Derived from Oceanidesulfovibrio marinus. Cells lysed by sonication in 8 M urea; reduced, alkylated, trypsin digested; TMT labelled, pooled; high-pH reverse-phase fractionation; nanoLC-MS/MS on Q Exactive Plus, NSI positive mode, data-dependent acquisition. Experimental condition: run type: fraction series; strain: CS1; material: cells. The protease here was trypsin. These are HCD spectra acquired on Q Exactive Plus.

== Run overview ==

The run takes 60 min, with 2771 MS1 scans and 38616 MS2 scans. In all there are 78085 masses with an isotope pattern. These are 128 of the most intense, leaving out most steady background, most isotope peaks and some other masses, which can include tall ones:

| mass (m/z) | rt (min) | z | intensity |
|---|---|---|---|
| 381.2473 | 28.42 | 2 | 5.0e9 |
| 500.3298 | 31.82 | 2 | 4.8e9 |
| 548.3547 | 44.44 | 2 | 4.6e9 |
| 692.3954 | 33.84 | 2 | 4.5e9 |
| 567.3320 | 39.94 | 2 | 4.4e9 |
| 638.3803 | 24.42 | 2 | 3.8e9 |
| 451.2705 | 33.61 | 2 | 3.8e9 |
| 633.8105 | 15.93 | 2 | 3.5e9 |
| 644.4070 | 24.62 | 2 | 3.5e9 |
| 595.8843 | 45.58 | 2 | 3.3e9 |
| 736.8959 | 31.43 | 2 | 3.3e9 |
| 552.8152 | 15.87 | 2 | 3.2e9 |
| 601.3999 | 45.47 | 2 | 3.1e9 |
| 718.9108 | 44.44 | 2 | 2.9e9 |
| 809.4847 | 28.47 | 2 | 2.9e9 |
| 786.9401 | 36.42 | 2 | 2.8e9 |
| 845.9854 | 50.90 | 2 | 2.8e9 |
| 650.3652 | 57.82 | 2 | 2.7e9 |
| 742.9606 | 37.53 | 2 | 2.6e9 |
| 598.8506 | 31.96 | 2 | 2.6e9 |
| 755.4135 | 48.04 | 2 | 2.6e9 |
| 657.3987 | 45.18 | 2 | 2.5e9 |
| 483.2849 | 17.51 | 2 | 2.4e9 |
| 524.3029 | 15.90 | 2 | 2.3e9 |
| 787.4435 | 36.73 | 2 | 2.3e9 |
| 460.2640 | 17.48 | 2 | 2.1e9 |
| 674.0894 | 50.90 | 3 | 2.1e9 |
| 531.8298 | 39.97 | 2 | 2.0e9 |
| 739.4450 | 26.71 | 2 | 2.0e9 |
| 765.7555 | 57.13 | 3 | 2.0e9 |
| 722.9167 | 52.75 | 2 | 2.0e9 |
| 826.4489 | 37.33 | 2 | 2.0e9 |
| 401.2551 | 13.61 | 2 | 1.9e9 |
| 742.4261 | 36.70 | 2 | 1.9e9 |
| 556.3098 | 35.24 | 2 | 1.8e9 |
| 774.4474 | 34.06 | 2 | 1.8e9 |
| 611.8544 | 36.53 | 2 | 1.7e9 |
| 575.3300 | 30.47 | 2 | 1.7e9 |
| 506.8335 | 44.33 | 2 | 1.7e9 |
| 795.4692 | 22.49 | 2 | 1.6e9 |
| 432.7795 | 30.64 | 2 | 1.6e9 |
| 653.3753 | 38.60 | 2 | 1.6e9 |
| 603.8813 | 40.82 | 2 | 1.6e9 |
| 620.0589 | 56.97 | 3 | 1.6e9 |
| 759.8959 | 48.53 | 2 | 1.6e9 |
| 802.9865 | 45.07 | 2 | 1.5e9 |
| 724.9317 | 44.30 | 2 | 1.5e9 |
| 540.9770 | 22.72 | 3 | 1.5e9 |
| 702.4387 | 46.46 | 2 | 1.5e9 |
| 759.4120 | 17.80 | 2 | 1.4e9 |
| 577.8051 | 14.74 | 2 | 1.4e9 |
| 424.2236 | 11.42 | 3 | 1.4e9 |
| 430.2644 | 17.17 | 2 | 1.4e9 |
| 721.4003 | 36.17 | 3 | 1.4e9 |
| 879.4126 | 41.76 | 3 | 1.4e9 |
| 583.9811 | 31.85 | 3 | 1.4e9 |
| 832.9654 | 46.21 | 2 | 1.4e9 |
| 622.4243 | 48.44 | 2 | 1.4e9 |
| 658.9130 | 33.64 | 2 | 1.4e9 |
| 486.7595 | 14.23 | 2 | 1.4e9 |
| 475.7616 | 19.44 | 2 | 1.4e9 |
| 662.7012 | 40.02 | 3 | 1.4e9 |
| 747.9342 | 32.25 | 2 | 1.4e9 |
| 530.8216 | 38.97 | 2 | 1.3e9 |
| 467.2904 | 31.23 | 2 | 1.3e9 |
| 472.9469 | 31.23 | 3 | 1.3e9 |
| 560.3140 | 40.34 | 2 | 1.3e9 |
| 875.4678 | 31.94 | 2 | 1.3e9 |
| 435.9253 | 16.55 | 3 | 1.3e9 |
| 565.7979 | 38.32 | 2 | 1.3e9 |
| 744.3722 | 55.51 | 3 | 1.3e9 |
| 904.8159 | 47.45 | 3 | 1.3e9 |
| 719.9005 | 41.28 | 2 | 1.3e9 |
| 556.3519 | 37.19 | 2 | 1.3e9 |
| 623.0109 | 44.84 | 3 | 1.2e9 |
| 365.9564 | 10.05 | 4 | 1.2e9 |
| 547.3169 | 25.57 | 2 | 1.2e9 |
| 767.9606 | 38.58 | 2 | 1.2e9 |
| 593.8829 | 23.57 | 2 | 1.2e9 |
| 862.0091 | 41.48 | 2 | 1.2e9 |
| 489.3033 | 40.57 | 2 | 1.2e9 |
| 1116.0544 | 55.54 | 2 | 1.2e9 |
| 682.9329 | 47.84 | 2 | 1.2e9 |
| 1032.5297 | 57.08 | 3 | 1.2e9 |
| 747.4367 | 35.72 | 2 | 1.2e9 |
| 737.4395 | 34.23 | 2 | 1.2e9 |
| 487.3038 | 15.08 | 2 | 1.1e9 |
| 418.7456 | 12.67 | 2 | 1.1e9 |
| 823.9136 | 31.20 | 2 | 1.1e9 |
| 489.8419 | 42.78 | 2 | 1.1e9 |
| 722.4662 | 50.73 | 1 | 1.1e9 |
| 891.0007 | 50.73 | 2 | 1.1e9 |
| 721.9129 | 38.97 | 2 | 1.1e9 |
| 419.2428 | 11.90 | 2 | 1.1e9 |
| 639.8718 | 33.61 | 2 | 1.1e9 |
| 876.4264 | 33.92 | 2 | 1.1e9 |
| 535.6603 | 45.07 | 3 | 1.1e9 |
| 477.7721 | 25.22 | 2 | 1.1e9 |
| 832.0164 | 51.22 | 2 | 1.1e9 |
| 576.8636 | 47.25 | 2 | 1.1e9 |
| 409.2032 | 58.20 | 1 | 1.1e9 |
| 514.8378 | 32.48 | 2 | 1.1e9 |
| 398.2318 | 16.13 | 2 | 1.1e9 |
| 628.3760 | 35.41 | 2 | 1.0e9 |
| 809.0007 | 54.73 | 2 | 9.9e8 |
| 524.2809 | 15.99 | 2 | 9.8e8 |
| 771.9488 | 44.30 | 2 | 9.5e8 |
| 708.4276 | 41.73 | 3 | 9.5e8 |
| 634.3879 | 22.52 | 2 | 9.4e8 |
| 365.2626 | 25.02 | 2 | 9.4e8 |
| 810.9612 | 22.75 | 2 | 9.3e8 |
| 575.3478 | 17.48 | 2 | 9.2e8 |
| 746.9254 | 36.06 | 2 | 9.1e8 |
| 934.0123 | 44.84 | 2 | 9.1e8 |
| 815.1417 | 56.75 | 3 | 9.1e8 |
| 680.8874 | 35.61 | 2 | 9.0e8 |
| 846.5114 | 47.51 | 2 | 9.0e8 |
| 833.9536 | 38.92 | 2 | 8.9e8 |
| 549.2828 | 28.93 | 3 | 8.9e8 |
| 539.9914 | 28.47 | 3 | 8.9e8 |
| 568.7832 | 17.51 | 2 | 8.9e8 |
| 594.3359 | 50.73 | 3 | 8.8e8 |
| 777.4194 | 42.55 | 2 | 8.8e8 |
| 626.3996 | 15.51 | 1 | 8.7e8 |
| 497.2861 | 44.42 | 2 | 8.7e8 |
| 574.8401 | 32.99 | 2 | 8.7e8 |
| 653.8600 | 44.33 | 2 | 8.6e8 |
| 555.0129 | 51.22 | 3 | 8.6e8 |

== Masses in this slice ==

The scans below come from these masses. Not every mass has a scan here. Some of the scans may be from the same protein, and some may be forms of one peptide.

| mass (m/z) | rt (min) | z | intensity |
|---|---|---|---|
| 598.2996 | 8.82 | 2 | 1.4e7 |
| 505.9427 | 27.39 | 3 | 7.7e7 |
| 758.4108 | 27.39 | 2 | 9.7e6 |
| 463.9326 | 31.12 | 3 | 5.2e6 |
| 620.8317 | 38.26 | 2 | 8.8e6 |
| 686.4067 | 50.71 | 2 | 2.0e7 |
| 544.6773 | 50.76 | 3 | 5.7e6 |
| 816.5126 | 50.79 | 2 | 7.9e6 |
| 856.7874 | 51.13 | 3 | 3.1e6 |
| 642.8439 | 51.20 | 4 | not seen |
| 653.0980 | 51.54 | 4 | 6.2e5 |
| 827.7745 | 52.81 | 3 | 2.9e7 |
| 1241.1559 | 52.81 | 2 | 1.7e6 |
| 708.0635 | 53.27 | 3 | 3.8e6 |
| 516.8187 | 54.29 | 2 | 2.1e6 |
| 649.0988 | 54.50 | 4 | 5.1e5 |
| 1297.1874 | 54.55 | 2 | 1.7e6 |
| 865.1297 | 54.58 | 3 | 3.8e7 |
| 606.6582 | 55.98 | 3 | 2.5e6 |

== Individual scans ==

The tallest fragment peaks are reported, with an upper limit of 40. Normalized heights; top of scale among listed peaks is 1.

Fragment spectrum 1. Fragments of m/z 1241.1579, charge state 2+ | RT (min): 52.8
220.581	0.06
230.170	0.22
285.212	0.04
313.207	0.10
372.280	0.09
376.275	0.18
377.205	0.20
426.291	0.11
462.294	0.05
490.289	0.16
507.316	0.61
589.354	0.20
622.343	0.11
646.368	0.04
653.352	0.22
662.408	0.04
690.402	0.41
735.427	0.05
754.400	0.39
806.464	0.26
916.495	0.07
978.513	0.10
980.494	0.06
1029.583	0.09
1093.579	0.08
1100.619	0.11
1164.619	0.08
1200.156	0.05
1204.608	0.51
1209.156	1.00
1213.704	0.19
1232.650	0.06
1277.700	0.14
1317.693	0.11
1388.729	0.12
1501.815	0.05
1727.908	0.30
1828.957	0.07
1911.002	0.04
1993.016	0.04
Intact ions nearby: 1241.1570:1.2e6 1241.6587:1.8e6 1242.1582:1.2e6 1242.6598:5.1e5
Rank 1: [TMT6plex]-M[Oxidation]IYTPEIALPEGDALDMK[TMT6plex] [firm]
From: DUF4198 domain-containing protein (DQK91_18590, A0A6P1ZCS2)
Fragment matches:
220.581	0.06 "unknown"
230.170	0.22 "tag ion"
285.212	0.04 "unknown"
313.207	0.10 "unknown"
372.280	0.09 "unknown"
376.275	0.18 "y1"
377.205	0.20 "b1"
426.291	0.11 "b2-64"
462.294	0.05 "a2"
490.289	0.16 "b2"
507.316	0.61 "y2"
589.354	0.20 "b3-64"
622.343	0.11 "y3"
646.368	0.04 "unknown"
653.352	0.22 "b3"
662.408	0.04 "unknown"
690.402	0.41 "b4-64"
735.427	0.05 "y4"
754.400	0.39 "b4"
806.464	0.26 "y5"
916.495	0.07 "b6-64"
978.513	0.10 "y7"
980.494	0.06 "b6"
1029.583	0.09 "b7-64"
1093.579	0.08 "b7"
1100.619	0.11 "b8-64"
1164.619	0.08 "b8"
1200.156	0.05 "unknown"
1204.608	0.51 "y9"
1209.156	1.00 "p-64(2+)"
1213.704	0.19 "b9-64"
1232.650	0.06 "p-17(2+)"
1277.700	0.14 "b9"
1317.693	0.11 "y10"
1388.729	0.12 "y11"
1501.815	0.05 "y12"
1727.908	0.30 "y14"
1828.957	0.07 "y15"
1911.002	0.04 "b16-64"
1993.016	0.04 "unknown"

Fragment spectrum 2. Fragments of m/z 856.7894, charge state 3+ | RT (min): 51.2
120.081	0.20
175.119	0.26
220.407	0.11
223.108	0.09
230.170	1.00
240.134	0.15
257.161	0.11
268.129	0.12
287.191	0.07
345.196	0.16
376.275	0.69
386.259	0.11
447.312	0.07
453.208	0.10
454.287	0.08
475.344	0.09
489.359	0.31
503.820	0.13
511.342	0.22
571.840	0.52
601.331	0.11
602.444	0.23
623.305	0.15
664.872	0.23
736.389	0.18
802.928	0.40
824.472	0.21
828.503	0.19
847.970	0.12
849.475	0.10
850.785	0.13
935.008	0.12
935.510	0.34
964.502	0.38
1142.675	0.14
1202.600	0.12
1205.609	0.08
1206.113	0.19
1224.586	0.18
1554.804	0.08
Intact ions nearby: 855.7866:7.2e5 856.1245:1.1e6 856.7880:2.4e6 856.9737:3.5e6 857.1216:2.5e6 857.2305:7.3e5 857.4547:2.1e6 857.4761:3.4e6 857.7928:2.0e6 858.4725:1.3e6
Rank 1: [TMT6plex]-DFMILDFEGEPSK[TMT6plex]PLSER [firm]
From: Maltokinase (treS, A0A6P1ZFK0)
Fragment matches:
120.081	0.20 "immonium F"
175.119	0.26 "y1"
220.407	0.11 "unknown"
223.108	0.09 "unknown"
230.170	1.00 "tag ion"
240.134	0.15 "unknown"
257.161	0.11 "unknown"
268.129	0.12 "unknown"
287.191	0.07 "unknown"
345.196	0.16 "b1"
376.275	0.69 "unknown"
386.259	0.11 "unknown"
447.312	0.07 "unknown"
453.208	0.10 "unknown"
454.287	0.08 "unknown"
475.344	0.09 "unknown"
489.359	0.31 "unknown"
503.820	0.13 "unknown"
511.342	0.22 "unknown"
571.840	0.52 "y8(2+)"
601.331	0.11 "y5"
602.444	0.23 "unknown"
623.305	0.15 "b3"
664.872	0.23 "y10(2+)"
736.389	0.18 "b4"
802.928	0.40 "y12(2+)"
824.472	0.21 "unknown"
828.503	0.19 "unknown"
847.970	0.12 "unknown"
849.475	0.10 "b5"
850.785	0.13 "p-18(3+)"
935.008	0.12 "unknown"
935.510	0.34 "unknown"
964.502	0.38 "b6"
1142.675	0.14 "y8"
1202.600	0.12 "unknown"
1205.609	0.08 "unknown"
1206.113	0.19 "unknown"
1224.586	0.18 "unknown"
1554.804	0.08 "unknown"

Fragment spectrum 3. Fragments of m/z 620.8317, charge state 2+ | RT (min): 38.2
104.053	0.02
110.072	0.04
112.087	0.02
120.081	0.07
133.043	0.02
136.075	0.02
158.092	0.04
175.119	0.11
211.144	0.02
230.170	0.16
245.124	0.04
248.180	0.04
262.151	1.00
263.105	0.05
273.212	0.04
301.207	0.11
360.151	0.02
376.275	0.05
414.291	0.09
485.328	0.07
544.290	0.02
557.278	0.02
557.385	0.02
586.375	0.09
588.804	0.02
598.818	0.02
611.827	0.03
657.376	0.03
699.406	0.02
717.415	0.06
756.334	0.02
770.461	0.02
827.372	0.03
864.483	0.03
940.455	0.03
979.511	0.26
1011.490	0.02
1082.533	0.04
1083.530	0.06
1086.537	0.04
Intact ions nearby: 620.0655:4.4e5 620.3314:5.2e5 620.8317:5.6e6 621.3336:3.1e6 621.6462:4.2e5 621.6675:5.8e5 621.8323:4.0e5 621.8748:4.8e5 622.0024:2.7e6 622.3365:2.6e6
Rank 1: [TMT6plex]-ALATMFDSR [firm]
From: ParA family protein (DQK91_12880, A0A6P1ZEX7)
Fragment matches:
104.053	0.02 "immonium M"
110.072	0.04 "unknown"
112.087	0.02 "immonium R-17"
120.081	0.07 "immonium F"
133.043	0.02 "unknown"
136.075	0.02 "unknown"
158.092	0.04 "y1-17"
175.119	0.11 "y1"
211.144	0.02 "unknown"
230.170	0.16 "tag ion"
245.124	0.04 "y2-17"
248.180	0.04 "unknown"
262.151	1.00 "y2"
263.105	0.05 "unknown"
273.212	0.04 "a1"
301.207	0.11 "b1"
360.151	0.02 "y3-17"
376.275	0.05 "unknown"
414.291	0.09 "b2"
485.328	0.07 "b3"
544.290	0.02 "unknown"
557.278	0.02 "unknown"
557.385	0.02 "unknown"
586.375	0.09 "b4"
588.804	0.02 "unknown"
598.818	0.02 "unknown"
611.827	0.03 "p-18(2+)"
657.376	0.03 "unknown"
699.406	0.02 "b5-18"
717.415	0.06 "b5"
756.334	0.02 "y6"
770.461	0.02 "unknown"
827.372	0.03 "y7"
864.483	0.03 "b6"
940.455	0.03 "y8"
979.511	0.26 "b7"
1011.490	0.02 "unknown"
1082.533	0.04 "unknown"
1083.530	0.06 "unknown"
1086.537	0.04 "unknown"

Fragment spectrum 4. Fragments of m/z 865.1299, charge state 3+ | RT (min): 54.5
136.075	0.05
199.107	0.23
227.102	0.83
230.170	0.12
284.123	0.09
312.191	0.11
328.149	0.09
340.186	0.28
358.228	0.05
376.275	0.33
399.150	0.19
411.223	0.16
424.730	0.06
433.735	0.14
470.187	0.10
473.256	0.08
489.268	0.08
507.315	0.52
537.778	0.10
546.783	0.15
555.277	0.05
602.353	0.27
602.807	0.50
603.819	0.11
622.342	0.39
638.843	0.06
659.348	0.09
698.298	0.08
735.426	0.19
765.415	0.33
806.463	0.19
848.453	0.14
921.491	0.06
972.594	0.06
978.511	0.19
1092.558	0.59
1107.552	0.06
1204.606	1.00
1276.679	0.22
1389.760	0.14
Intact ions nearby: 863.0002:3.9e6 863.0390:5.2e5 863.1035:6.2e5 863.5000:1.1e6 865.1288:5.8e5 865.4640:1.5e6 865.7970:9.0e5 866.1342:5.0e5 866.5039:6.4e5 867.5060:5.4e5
Compared with scan 1, this peptide measures about 112.07 Da heavier. Shared peaks include that scan's y1, y2, y3, y4, y5, y7 and y9. Moved by the same mass: that scan's b1 to 489.268 (b2 here), b2 to 602.353 (b3 here), b3 to 765.415 (b4 here), b6 to 1092.558 (b7 here), b8 to 1276.679 (b9 here).
Rank 1: [TMT6plex]-QMIYTPEIALPEGDALDMK[TMT6plex] [firm]
From: DUF4198 domain-containing protein (DQK91_18590, A0A6P1ZCS2)
Fragment matches:
136.075	0.05 "immonium Y"
199.107	0.23 "internal TP"
227.102	0.83 "internal PE"
230.170	0.12 "tag ion"
284.123	0.09 "internal PEG"
312.191	0.11 "unknown"
328.149	0.09 "internal TPE"
340.186	0.28 "internal PEI"
358.228	0.05 "b1"
376.275	0.33 "y1"
399.150	0.19 "internal PEGD"
411.223	0.16 "internal PEIA"
424.730	0.06 "unknown"
433.735	0.14 "unknown"
470.187	0.10 "internal PEGDA"
473.256	0.08 "unknown"
489.268	0.08 "b2"
507.315	0.52 "y2"
537.778	0.10 "unknown"
546.783	0.15 "unknown"
555.277	0.05 "unknown"
602.353	0.27 "b3"
602.807	0.50 "y9(2+)"
603.819	0.11 "unknown"
622.342	0.39 "y3"
638.843	0.06 "unknown"
659.348	0.09 "y10(2+)"
698.298	0.08 "unknown"
735.426	0.19 "y4"
765.415	0.33 "b4"
806.463	0.19 "y5"
848.453	0.14 "b5-18"
921.491	0.06 "y6"
972.594	0.06 "unknown"
978.511	0.19 "y7"
1092.558	0.59 "b7"
1107.552	0.06 "y8"
1204.606	1.00 "y9"
1276.679	0.22 "b9"
1389.760	0.14 "b10"

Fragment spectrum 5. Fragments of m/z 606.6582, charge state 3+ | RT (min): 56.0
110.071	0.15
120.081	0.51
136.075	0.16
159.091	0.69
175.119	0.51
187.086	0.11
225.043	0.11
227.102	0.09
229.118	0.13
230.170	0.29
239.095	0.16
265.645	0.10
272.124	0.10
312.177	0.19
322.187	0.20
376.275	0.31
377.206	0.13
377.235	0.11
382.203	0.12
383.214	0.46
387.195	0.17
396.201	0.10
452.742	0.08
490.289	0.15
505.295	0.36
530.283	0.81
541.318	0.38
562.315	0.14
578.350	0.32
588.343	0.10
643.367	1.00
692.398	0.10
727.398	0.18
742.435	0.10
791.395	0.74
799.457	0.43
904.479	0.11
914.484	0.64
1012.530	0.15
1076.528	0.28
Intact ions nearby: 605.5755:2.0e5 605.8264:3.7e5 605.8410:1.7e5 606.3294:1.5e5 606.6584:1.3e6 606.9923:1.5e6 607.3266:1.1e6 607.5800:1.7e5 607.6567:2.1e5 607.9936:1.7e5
Rank 1: [TMT6plex]-M[Oxidation]LDWLDGVLFAHR [firm]
From: Glycerophosphodiester phosphodiesterase (E8L03_02530, A0ABX6NCG4)
Fragment matches:
110.071	0.15 "immonium H"
120.081	0.51 "immonium F"
136.075	0.16 "unknown"
159.091	0.69 "immonium W"
175.119	0.51 "y1"
187.086	0.11 "unknown"
225.043	0.11 "unknown"
227.102	0.09 "unknown"
229.118	0.13 "internal LD"
230.170	0.29 "tag ion"
239.095	0.16 "unknown"
265.645	0.10 "y4(2+)"
272.124	0.10 "internal DGV"
312.177	0.19 "y2"
322.187	0.20 "y5(2+)"
376.275	0.31 "unknown"
377.206	0.13 "b1"
377.235	0.11 "unknown"
382.203	0.12 "unknown"
383.214	0.46 "y3"
387.195	0.17 "unknown"
396.201	0.10 "unknown"
452.742	0.08 "unknown"
490.289	0.15 "b2"
505.295	0.36 "unknown"
530.283	0.81 "y4"
541.318	0.38 "b3-64"
562.315	0.14 "unknown"
578.350	0.32 "unknown"
588.343	0.10 "unknown"
643.367	1.00 "y5"
692.398	0.10 "unknown"
727.398	0.18 "b4-64"
742.435	0.10 "y6"
791.395	0.74 "b4"
799.457	0.43 "y7"
904.479	0.11 "b5"
914.484	0.64 "y8"
1012.530	0.15 "b7-64"
1076.528	0.28 "b7"

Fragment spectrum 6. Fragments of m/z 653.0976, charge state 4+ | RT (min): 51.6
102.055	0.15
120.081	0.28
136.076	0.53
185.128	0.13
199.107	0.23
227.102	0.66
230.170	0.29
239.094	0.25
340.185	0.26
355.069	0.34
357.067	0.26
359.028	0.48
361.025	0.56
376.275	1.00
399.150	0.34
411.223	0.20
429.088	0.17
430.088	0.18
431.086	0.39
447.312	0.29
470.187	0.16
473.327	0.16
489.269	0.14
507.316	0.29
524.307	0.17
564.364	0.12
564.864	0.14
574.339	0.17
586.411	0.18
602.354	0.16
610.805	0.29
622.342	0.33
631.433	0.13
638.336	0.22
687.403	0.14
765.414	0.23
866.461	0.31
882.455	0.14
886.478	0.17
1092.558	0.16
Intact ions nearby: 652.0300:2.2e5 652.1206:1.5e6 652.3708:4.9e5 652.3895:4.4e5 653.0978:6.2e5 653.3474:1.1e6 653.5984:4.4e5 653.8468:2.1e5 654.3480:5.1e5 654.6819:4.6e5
Against scan 4, this peptide measures about 15.99 Da heavier. Recurring here: that scan's b2, b3, b4, b7 and y1. Shifted by that mass, divided by the ion's charge: that scan's y3 to 638.336, y9(2+) to 610.805.
Rank 1: [TMT6plex]-QMIYTPEIALPEGDALDM[Oxidation]K[TMT6plex] [fair]; [TMT6plex]-QMIYTPEIALP[Oxidation]EGDALDMK[TMT6plex] [speculative]
From: DUF4198 domain-containing protein (DQK91_18590, A0A6P1ZCS2)
Fragment matches (first sequence):
102.055	0.15 "immonium E"
120.081	0.28 "unknown"
136.076	0.53 "immonium Y"
185.128	0.13 "unknown"
199.107	0.23 "unknown"
227.102	0.66 "unknown"
230.170	0.29 "tag ion"
239.094	0.25 "unknown"
340.185	0.26 "internal PEI"
355.069	0.34 "unknown"
357.067	0.26 "unknown"
359.028	0.48 "unknown"
361.025	0.56 "unknown"
376.275	1.00 "y1"
399.150	0.34 "internal PEGD"
411.223	0.20 "internal PEIA"
429.088	0.17 "unknown"
430.088	0.18 "unknown"
431.086	0.39 "unknown"
447.312	0.29 "unknown"
470.187	0.16 "internal PEGDA"
473.327	0.16 "unknown"
489.269	0.14 "b2"
507.316	0.29 "unknown"
524.307	0.17 "internal PEIAL"
564.364	0.12 "unknown"
564.864	0.14 "unknown"
574.339	0.17 "y3-64"
586.411	0.18 "unknown"
602.354	0.16 "b3"
610.805	0.29 "y9(2+)"
622.342	0.33 "unknown"
631.433	0.13 "unknown"
638.336	0.22 "y3"
687.403	0.14 "unknown"
765.414	0.23 "b4"
866.461	0.31 "b5"
882.455	0.14 "unknown"
886.478	0.17 "unknown"
1092.558	0.16 "b7"

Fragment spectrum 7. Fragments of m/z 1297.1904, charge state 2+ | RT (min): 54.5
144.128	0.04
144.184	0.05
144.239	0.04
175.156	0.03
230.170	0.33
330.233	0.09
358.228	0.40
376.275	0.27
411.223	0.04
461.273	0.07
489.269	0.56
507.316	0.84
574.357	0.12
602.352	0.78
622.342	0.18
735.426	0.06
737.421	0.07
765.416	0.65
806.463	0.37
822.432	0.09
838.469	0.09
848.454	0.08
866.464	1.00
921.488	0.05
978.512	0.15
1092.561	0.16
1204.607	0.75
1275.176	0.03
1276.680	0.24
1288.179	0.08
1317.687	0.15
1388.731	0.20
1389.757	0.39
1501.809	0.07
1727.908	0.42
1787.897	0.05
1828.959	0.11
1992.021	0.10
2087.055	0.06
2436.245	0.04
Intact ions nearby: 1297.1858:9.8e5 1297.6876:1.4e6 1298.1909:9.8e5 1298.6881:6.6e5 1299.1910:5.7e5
Same neutral mass as scan 4, in a different charge state and at about the same time. Shared peaks include scan 4's y1, y2, y3, y4, y5, y6, y7 and y9.
Rank 1: [TMT6plex]-QMIYTPEIALPEGDALDMK[TMT6plex] [firm]
From: DUF4198 domain-containing protein (DQK91_18590, A0A6P1ZCS2)
Fragment matches:
144.128	0.04 "unknown"
144.184	0.05 "unknown"
144.239	0.04 "unknown"
175.156	0.03 "unknown"
230.170	0.33 "tag ion"
330.233	0.09 "a1"
358.228	0.40 "b1"
376.275	0.27 "y1"
411.223	0.04 "internal PEIA"
461.273	0.07 "a2"
489.269	0.56 "b2"
507.316	0.84 "y2"
574.357	0.12 "a3"
602.352	0.78 "b3"
622.342	0.18 "y3"
735.426	0.06 "y4"
737.421	0.07 "a4"
765.416	0.65 "b4"
806.463	0.37 "y5"
822.432	0.09 "unknown"
838.469	0.09 "a5"
848.454	0.08 "b5-18"
866.464	1.00 "b5"
921.488	0.05 "y6"
978.512	0.15 "y7"
1092.561	0.16 "b7"
1204.607	0.75 "y9"
1275.176	0.03 "unknown"
1276.680	0.24 "b9"
1288.179	0.08 "p-18(2+)"
1317.687	0.15 "y10"
1388.731	0.20 "y11"
1389.757	0.39 "b10"
1501.809	0.07 "y12"
1727.908	0.42 "y14"
1787.897	0.05 "b14"
1828.959	0.11 "y15"
1992.021	0.10 "y16"
2087.055	0.06 "b17"
2436.245	0.04 "unknown"

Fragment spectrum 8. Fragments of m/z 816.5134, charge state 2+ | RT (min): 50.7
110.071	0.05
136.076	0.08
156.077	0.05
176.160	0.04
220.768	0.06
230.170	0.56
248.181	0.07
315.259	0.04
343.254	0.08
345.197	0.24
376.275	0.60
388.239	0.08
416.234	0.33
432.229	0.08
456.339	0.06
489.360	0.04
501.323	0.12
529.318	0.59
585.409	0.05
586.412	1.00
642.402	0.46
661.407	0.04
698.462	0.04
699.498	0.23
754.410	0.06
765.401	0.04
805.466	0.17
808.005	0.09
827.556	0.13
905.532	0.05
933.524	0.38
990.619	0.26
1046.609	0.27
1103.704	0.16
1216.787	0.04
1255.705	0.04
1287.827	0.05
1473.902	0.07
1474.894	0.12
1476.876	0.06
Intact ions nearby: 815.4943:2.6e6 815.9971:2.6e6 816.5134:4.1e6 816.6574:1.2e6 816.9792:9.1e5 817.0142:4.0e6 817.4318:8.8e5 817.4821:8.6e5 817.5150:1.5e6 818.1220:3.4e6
Rank 1: [TMT6plex]-DAIIYQLPLK[TMT6plex] [firm]
From: Maltokinase (treS, A0A6P1ZFK0)
Fragment matches:
110.071	0.05 "unknown"
136.076	0.08 "immonium Y"
156.077	0.05 "unknown"
176.160	0.04 "unknown"
220.768	0.06 "unknown"
230.170	0.56 "tag ion"
248.181	0.07 "unknown"
315.259	0.04 "unknown"
343.254	0.08 "unknown"
345.197	0.24 "b1"
376.275	0.60 "y1"
388.239	0.08 "a2"
416.234	0.33 "b2"
432.229	0.08 "unknown"
456.339	0.06 "unknown"
489.360	0.04 "y2"
501.323	0.12 "a3"
529.318	0.59 "b3"
585.409	0.05 "unknown"
586.412	1.00 "y3"
642.402	0.46 "b4"
661.407	0.04 "unknown"
698.462	0.04 "unknown"
699.498	0.23 "y4"
754.410	0.06 "unknown"
765.401	0.04 "unknown"
805.466	0.17 "b5"
808.005	0.09 "p-17(2+)"
827.556	0.13 "y5"
905.532	0.05 "a6"
933.524	0.38 "b6"
990.619	0.26 "y6"
1046.609	0.27 "b7"
1103.704	0.16 "y7"
1216.787	0.04 "y8"
1255.705	0.04 "unknown"
1287.827	0.05 "y9"
1473.902	0.07 "unknown"
1474.894	0.12 "unknown"
1476.876	0.06 "unknown"

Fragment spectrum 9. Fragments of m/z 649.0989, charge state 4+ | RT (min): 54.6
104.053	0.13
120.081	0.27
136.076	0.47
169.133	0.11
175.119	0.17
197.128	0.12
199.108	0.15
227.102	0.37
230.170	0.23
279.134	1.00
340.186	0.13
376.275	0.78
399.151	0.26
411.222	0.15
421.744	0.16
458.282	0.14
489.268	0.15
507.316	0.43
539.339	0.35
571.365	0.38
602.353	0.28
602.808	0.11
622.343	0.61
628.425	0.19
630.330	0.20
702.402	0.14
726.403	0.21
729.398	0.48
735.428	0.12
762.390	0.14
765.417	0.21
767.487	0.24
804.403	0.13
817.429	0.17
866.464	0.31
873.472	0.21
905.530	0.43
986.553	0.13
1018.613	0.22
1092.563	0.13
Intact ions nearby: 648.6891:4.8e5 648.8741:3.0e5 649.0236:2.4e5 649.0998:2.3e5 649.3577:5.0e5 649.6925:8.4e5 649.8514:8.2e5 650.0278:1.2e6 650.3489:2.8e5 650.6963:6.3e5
Same neutral mass as scan 7, at another charge and at about the same time. Shared peaks include scan 7's b3, b4, b5, b7, y1, y2, y3 and y4.
Rank 1: [TMT6plex]-QMIYTPEIALPEGDALDMK[TMT6plex] [firm]
From: DUF4198 domain-containing protein (DQK91_18590, A0A6P1ZCS2)
Fragment matches:
104.053	0.13 "immonium M"
120.081	0.27 "unknown"
136.076	0.47 "immonium Y"
169.133	0.11 "unknown"
175.119	0.17 "unknown"
197.128	0.12 "unknown"
199.108	0.15 "unknown"
227.102	0.37 "unknown"
230.170	0.23 "tag ion"
279.134	1.00 "unknown"
340.186	0.13 "internal PEI"
376.275	0.78 "y1"
399.151	0.26 "internal PEGD"
411.222	0.15 "internal PEIA"
421.744	0.16 "unknown"
458.282	0.14 "unknown"
489.268	0.15 "b2"
507.316	0.43 "y2"
539.339	0.35 "unknown"
571.365	0.38 "unknown"
602.353	0.28 "b3"
602.808	0.11 "y9(2+)"
622.343	0.61 "y3"
628.425	0.19 "unknown"
630.330	0.20 "unknown"
702.402	0.14 "unknown"
726.403	0.21 "unknown"
729.398	0.48 "unknown"
735.428	0.12 "y4"
762.390	0.14 "unknown"
765.417	0.21 "b4"
767.487	0.24 "unknown"
804.403	0.13 "unknown"
817.429	0.17 "unknown"
866.464	0.31 "b5"
873.472	0.21 "unknown"
905.530	0.43 "unknown"
986.553	0.13 "unknown"
1018.613	0.22 "unknown"
1092.563	0.13 "b7"

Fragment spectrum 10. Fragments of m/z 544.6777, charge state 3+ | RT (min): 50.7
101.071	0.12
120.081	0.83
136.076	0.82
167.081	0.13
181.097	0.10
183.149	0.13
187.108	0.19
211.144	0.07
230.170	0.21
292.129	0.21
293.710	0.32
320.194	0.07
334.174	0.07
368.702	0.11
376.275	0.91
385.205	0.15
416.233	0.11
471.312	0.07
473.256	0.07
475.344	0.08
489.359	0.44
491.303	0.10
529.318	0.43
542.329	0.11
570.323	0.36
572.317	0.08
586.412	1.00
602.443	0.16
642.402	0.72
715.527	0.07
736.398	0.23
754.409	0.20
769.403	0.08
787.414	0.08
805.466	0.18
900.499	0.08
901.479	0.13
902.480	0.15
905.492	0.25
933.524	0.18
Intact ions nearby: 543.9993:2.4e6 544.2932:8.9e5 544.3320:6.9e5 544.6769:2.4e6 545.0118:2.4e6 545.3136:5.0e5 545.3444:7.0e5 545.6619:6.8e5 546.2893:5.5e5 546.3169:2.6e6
Same neutral mass as scan 8, in a different charge state and at about the same time. The peaks in common include scan 8's b2, b3, b4, b5, b6, y1, y2 and y3.
Rank 1: [TMT6plex]-DAIIYQLPLK[TMT6plex] [firm]
From: Maltokinase (treS, A0A6P1ZFK0)
Fragment matches:
101.071	0.12 "immonium Q"
120.081	0.83 "unknown"
136.076	0.82 "immonium Y"
167.081	0.13 "unknown"
181.097	0.10 "unknown"
183.149	0.13 "internal LP-28"
187.108	0.19 "unknown"
211.144	0.07 "internal LP"
230.170	0.21 "tag ion"
292.129	0.21 "internal YQ"
293.710	0.32 "y3(2+)"
320.194	0.07 "unknown"
334.174	0.07 "unknown"
368.702	0.11 "unknown"
376.275	0.91 "y1"
385.205	0.15 "unknown"
416.233	0.11 "b2"
471.312	0.07 "unknown"
473.256	0.07 "unknown"
475.344	0.08 "unknown"
489.359	0.44 "y2"
491.303	0.10 "unknown"
529.318	0.43 "b3"
542.329	0.11 "unknown"
570.323	0.36 "unknown"
572.317	0.08 "unknown"
586.412	1.00 "y3"
602.443	0.16 "unknown"
642.402	0.72 "b4"
715.527	0.07 "unknown"
736.398	0.23 "unknown"
754.409	0.20 "unknown"
769.403	0.08 "unknown"
787.414	0.08 "unknown"
805.466	0.18 "b5"
900.499	0.08 "unknown"
901.479	0.13 "unknown"
902.480	0.15 "unknown"
905.492	0.25 "unknown"
933.524	0.18 "b6"

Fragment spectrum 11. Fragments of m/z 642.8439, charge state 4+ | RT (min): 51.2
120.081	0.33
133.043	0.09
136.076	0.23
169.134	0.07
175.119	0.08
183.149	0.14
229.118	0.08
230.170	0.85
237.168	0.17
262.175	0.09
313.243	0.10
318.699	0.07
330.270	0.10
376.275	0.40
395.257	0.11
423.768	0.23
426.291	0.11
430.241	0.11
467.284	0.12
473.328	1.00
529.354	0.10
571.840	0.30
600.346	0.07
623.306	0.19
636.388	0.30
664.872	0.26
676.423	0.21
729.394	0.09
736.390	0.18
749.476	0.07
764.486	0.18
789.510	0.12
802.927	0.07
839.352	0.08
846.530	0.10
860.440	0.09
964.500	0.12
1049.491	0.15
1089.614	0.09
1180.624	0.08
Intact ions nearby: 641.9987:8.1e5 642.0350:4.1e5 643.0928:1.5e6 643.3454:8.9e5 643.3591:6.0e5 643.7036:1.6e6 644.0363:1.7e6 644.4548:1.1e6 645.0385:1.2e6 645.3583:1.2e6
Same neutral mass as scan 2, at another charge and at about the same time. Shared peaks include that scan's b3, b4, b6, y1, y8(2+), y10(2+) and y12(2+).
Rank 1: [TMT6plex]-DFMILDFEGEPSK[TMT6plex]PLSER [good]
From: Maltokinase (treS, A0A6P1ZFK0)
Fragment matches:
120.081	0.33 "immonium F"
133.043	0.09 "unknown"
136.076	0.23 "unknown"
169.134	0.07 "unknown"
175.119	0.08 "y1"
183.149	0.14 "unknown"
229.118	0.08 "unknown"
230.170	0.85 "tag ion"
237.168	0.17 "unknown"
262.175	0.09 "unknown"
313.243	0.10 "unknown"
318.699	0.07 "unknown"
330.270	0.10 "unknown"
376.275	0.40 "unknown"
395.257	0.11 "unknown"
423.768	0.23 "unknown"
426.291	0.11 "unknown"
430.241	0.11 "unknown"
467.284	0.12 "unknown"
473.328	1.00 "unknown"
529.354	0.10 "unknown"
571.840	0.30 "y8(2+)"
600.346	0.07 "unknown"
623.306	0.19 "b3"
636.388	0.30 "unknown"
664.872	0.26 "y10(2+)"
676.423	0.21 "unknown"
729.394	0.09 "y11(2+)"
736.390	0.18 "b4"
749.476	0.07 "unknown"
764.486	0.18 "unknown"
789.510	0.12 "unknown"
802.927	0.07 "y12(2+)"
839.352	0.08 "unknown"
846.530	0.10 "unknown"
860.440	0.09 "y13(2+)"
964.500	0.12 "b6"
1049.491	0.15 "unknown"
1089.614	0.09 "unknown"
1180.624	0.08 "unknown"

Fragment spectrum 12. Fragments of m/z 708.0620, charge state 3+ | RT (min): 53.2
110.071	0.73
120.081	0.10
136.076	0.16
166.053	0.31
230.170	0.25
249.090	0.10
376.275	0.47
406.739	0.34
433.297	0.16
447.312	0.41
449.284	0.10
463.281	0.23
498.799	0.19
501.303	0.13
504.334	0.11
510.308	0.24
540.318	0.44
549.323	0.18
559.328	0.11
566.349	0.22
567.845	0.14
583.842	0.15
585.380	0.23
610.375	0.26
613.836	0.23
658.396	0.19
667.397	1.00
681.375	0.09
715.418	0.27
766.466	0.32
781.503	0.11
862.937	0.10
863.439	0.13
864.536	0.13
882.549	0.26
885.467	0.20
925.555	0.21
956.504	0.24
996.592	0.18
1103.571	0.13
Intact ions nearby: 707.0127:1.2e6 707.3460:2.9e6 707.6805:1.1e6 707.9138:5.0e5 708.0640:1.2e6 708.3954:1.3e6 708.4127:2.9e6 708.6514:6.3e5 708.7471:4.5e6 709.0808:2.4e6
Rank 1: unknown
Several fragments fit a peptide of similar m/z: [TMT6plex]-SIEVGPLATM[Oxidation]LVGYAK[TMT6plex], 3+, precursor 708.41. Ions: y1 376.275, y2 447.312, b3 559.328, y3 610.375, b4 658.396, y4 667.397, b5 715.418, y5 766.466, b7 925.555, b8 996.592

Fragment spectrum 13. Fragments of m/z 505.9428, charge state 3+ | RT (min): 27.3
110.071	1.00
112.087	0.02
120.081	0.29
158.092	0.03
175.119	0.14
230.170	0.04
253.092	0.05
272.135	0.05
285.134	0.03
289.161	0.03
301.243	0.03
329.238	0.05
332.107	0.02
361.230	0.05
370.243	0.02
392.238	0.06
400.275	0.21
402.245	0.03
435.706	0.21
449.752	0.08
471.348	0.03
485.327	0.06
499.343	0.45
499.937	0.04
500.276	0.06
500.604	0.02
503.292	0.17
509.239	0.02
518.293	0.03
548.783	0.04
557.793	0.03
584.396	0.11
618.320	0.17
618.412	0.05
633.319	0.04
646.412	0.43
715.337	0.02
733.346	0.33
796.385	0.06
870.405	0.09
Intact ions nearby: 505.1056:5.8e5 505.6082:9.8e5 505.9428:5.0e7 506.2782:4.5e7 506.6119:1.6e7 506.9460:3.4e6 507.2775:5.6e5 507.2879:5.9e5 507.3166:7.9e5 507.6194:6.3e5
Rank 1: [TMT6plex]-VAVFHDDTLNR [firm]
From: Glycerophosphodiester phosphodiesterase (E8L03_02530, A0ABX6NCG4)
Fragment matches:
110.071	1.00 "immonium H"
112.087	0.02 "immonium R-17"
120.081	0.29 "immonium F"
158.092	0.03 "y1-17"
175.119	0.14 "y1"
230.170	0.04 "tag ion"
253.092	0.05 "internal HD"
272.135	0.05 "y2-17"
285.134	0.03 "internal FH"
289.161	0.03 "y2"
301.243	0.03 "a1"
329.238	0.05 "b1"
332.107	0.02 "internal DDT"
361.230	0.05 "unknown"
370.243	0.02 "unknown"
392.238	0.06 "b5(2+)"
400.275	0.21 "b2"
402.245	0.03 "y3"
435.706	0.21 "y7(2+)"
449.752	0.08 "b6(2+)"
471.348	0.03 "a3"
485.327	0.06 "unknown"
499.343	0.45 "b3"
499.937	0.04 "p-18(3+)"
500.276	0.06 "p-18(3+) M+1"
500.604	0.02 "unknown"
503.292	0.17 "y4"
509.239	0.02 "y8(2+)"
518.293	0.03 "unknown"
548.783	0.04 "b8-18(2+)"
557.793	0.03 "b8(2+)"
584.396	0.11 "unknown"
618.320	0.17 "y5"
618.412	0.05 "a4"
633.319	0.04 "unknown"
646.412	0.43 "b4"
715.337	0.02 "y6-18"
733.346	0.33 "y6"
796.385	0.06 "unknown"
870.405	0.09 "y7"
Likely co-fragmented peptide: [TMT6plex]-VVGVHYDITER, 3+, precursor 506.28. Ions: b3 485.327, y4 518.293, b4 584.396, y5 633.319, y6 796.385

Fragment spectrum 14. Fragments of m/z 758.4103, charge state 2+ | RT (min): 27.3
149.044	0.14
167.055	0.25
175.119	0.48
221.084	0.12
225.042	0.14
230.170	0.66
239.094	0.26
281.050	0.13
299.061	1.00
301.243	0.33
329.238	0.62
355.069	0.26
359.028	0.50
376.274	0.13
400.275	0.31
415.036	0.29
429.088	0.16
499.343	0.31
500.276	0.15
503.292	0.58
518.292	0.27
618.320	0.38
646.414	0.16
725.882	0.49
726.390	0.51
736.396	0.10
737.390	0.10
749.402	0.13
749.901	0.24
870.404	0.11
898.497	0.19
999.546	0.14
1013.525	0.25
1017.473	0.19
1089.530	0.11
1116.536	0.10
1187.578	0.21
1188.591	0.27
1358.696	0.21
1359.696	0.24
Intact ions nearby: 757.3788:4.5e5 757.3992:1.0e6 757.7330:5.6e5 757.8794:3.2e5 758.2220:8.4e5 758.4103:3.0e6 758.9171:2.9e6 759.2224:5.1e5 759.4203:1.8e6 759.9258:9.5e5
The same neutral mass as scan 13, in a different charge state and at about the same time. The peaks in common include that scan's b1, b2, b3, b4, y1, y4, y5 and y7.
Rank 1: [TMT6plex]-VAVFHDDTLNR [firm]
From: Glycerophosphodiester phosphodiesterase (E8L03_02530, A0ABX6NCG4)
Fragment matches:
149.044	0.14 "unknown"
167.055	0.25 "unknown"
175.119	0.48 "y1"
221.084	0.12 "unknown"
225.042	0.14 "unknown"
230.170	0.66 "tag ion"
239.094	0.26 "unknown"
281.050	0.13 "unknown"
299.061	1.00 "unknown"
301.243	0.33 "a1"
329.238	0.62 "b1"
355.069	0.26 "unknown"
359.028	0.50 "unknown"
376.274	0.13 "unknown"
400.275	0.31 "b2"
415.036	0.29 "unknown"
429.088	0.16 "unknown"
499.343	0.31 "b3"
500.276	0.15 "unknown"
503.292	0.58 "y4"
518.292	0.27 "unknown"
618.320	0.38 "y5"
646.414	0.16 "b4"
725.882	0.49 "unknown"
726.390	0.51 "unknown"
736.396	0.10 "unknown"
737.390	0.10 "unknown"
749.402	0.13 "p-18(2+)"
749.901	0.24 "p-17(2+)"
870.404	0.11 "y7"
898.497	0.19 "b6"
999.546	0.14 "unknown"
1013.525	0.25 "b7"
1017.473	0.19 "y8"
1089.530	0.11 "unknown"
1116.536	0.10 "y9"
1187.578	0.21 "y10"
1188.591	0.27 "unknown"
1358.696	0.21 "unknown"
1359.696	0.24 "unknown"
Likely co-fragmented peptide: [TMT6plex]-VVGVHYDITER, 2+, precursor 758.92. Ions: y4 518.292, b7 999.546, y9 1089.530, y10 1188.591

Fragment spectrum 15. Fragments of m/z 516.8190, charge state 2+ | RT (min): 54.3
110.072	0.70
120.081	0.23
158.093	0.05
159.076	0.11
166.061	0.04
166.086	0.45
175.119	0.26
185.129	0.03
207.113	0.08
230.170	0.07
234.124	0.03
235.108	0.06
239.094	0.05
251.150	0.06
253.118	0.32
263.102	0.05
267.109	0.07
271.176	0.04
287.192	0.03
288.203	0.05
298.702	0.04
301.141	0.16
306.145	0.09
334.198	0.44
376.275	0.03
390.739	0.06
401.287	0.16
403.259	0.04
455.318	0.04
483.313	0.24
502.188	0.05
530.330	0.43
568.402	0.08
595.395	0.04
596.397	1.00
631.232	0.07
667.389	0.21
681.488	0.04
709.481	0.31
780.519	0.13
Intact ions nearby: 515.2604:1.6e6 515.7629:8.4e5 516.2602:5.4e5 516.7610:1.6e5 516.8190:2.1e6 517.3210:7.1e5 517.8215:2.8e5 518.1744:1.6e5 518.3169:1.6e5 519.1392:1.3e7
Rank 1: [TMT6plex]-GPVLIASF [firm]
From: Glycerophosphodiester phosphodiesterase (E8L03_02530, A0ABX6NCG4)
Fragment matches:
110.072	0.70 "unknown"
120.081	0.23 "immonium F"
158.093	0.05 "unknown"
159.076	0.11 "internal AS"
166.061	0.04 "unknown"
166.086	0.45 "y1"
175.119	0.26 "unknown"
185.129	0.03 "internal IA"
207.113	0.08 "unknown"
230.170	0.07 "tag ion"
234.124	0.03 "unknown"
235.108	0.06 "y2-18"
239.094	0.05 "unknown"
251.150	0.06 "unknown"
253.118	0.32 "y2"
263.102	0.05 "unknown"
267.109	0.07 "unknown"
271.176	0.04 "unknown"
287.192	0.03 "b1"
288.203	0.05 "unknown"
298.702	0.04 "unknown"
301.141	0.16 "unknown"
306.145	0.09 "y3-18"
334.198	0.44 "unknown"
376.275	0.03 "unknown"
390.739	0.06 "unknown"
401.287	0.16 "unknown"
403.259	0.04 "unknown"
455.318	0.04 "a3"
483.313	0.24 "b3"
502.188	0.05 "unknown"
530.330	0.43 "unknown"
568.402	0.08 "a4"
595.395	0.04 "unknown"
596.397	1.00 "b4"
631.232	0.07 "unknown"
667.389	0.21 "unknown"
681.488	0.04 "a5"
709.481	0.31 "b5"
780.519	0.13 "b6"

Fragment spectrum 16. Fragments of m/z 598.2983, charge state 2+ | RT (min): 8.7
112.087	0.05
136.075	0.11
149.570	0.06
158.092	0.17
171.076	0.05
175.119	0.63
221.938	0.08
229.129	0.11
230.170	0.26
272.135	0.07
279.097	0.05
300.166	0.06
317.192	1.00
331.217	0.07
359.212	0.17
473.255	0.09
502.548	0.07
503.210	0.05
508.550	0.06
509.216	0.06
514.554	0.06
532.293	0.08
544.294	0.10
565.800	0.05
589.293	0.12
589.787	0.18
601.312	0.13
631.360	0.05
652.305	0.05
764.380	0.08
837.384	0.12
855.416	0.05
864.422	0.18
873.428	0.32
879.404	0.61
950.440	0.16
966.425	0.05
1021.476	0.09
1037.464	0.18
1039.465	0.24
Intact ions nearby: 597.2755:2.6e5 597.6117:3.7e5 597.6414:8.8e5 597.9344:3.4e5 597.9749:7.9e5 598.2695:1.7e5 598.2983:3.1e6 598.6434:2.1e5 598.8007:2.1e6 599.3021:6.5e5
Rank 1: [TMT6plex]-ENAGYDAAR [firm]
From: Transcription elongation factor GreA (greA, A0A6P1ZF52)
Fragment matches:
112.087	0.05 "immonium R-17"
136.075	0.11 "immonium Y"
149.570	0.06 "unknown"
158.092	0.17 "y1-17"
171.076	0.05 "unknown"
175.119	0.63 "y1"
221.938	0.08 "unknown"
229.129	0.11 "y2-17"
230.170	0.26 "tag ion"
272.135	0.07 "unknown"
279.097	0.05 "internal YD"
300.166	0.06 "y3-17"
317.192	1.00 "y3"
331.217	0.07 "a1"
359.212	0.17 "b1"
473.255	0.09 "b2"
502.548	0.07 "unknown"
503.210	0.05 "unknown"
508.550	0.06 "unknown"
509.216	0.06 "unknown"
514.554	0.06 "unknown"
532.293	0.08 "unknown"
544.294	0.10 "b3"
565.800	0.05 "unknown"
589.293	0.12 "p-18(2+)"
589.787	0.18 "p-17(2+)"
601.312	0.13 "b4"
631.360	0.05 "unknown"
652.305	0.05 "y6"
764.380	0.08 "b5"
837.384	0.12 "y8"
855.416	0.05 "unknown"
864.422	0.18 "unknown"
873.428	0.32 "unknown"
879.404	0.61 "b6"
950.440	0.16 "b7"
966.425	0.05 "unknown"
1021.476	0.09 "b8"
1037.464	0.18 "unknown"
1039.465	0.24 "unknown"

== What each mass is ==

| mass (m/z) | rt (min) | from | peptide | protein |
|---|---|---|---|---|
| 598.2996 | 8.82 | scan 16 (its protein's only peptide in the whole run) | [TMT6plex]-ENAGYDAAR | greA (rests on one peptide) |
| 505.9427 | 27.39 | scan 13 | [TMT6plex]-VAVFHDDTLNR | Glycerophosphodiester phosphodiesterase (A0ABX6NCG4) |
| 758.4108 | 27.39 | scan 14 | [TMT6plex]-VAVFHDDTLNR | Glycerophosphodiester phosphodiesterase (A0ABX6NCG4) |
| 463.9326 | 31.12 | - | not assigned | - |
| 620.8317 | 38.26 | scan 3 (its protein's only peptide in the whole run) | [TMT6plex]-ALATMFDSR | ParA family protein (A0A6P1ZEX7) (rests on one peptide) |
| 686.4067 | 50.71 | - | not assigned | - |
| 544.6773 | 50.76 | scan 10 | [TMT6plex]-DAIIYQLPLK[TMT6plex] | treS |
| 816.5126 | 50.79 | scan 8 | [TMT6plex]-DAIIYQLPLK[TMT6plex] | treS |
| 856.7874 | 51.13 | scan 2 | [TMT6plex]-DFMILDFEGEPSK[TMT6plex]PLSER | treS |
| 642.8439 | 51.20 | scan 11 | [TMT6plex]-DFMILDFEGEPSK[TMT6plex]PLSER | treS |
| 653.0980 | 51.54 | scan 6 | [TMT6plex]-QMIYTPEIALPEGDALDM[Oxidation]K[TMT6plex] (site uncertain) | DUF4198 domain-containing protein (A0A6P1ZCS2) |
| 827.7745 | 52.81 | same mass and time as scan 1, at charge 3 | [TMT6plex]-M[Oxidation]IYTPEIALPEGDALDMK[TMT6plex] | DUF4198 domain-containing protein (A0A6P1ZCS2) |
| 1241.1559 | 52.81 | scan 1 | [TMT6plex]-M[Oxidation]IYTPEIALPEGDALDMK[TMT6plex] | DUF4198 domain-containing protein (A0A6P1ZCS2) |
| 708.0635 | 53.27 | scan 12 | not assigned | - |
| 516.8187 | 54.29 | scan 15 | [TMT6plex]-GPVLIASF | Glycerophosphodiester phosphodiesterase (A0ABX6NCG4) |
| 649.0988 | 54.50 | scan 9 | [TMT6plex]-QMIYTPEIALPEGDALDMK[TMT6plex] | DUF4198 domain-containing protein (A0A6P1ZCS2) |
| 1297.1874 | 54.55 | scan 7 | [TMT6plex]-QMIYTPEIALPEGDALDMK[TMT6plex] | DUF4198 domain-containing protein (A0A6P1ZCS2) |
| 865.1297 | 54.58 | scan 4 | [TMT6plex]-QMIYTPEIALPEGDALDMK[TMT6plex] | DUF4198 domain-containing protein (A0A6P1ZCS2) |
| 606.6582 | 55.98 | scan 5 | [TMT6plex]-M[Oxidation]LDWLDGVLFAHR | Glycerophosphodiester phosphodiesterase (A0ABX6NCG4) |

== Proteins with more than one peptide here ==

- Scans 1, 4, 6, 7 and 9: 2 peptides of DUF4198 domain-containing protein (DQK91_18590, A0A6P1ZCS2). These scans cover residues 23-41 of its 273 residues.
- Scans 2, 8, 10 and 11: 2 peptides of Maltokinase (treS, A0A6P1ZFK0). These scans cover residues 21-30 and 987-1004 of its 1118 residues.
- Scans 5, 13, 14 and 15: 3 peptides of Glycerophosphodiester phosphodiesterase (E8L03_02530, A0ABX6NCG4). These scans cover residues 7-19, 56-66 and 137-144 of its 243 residues.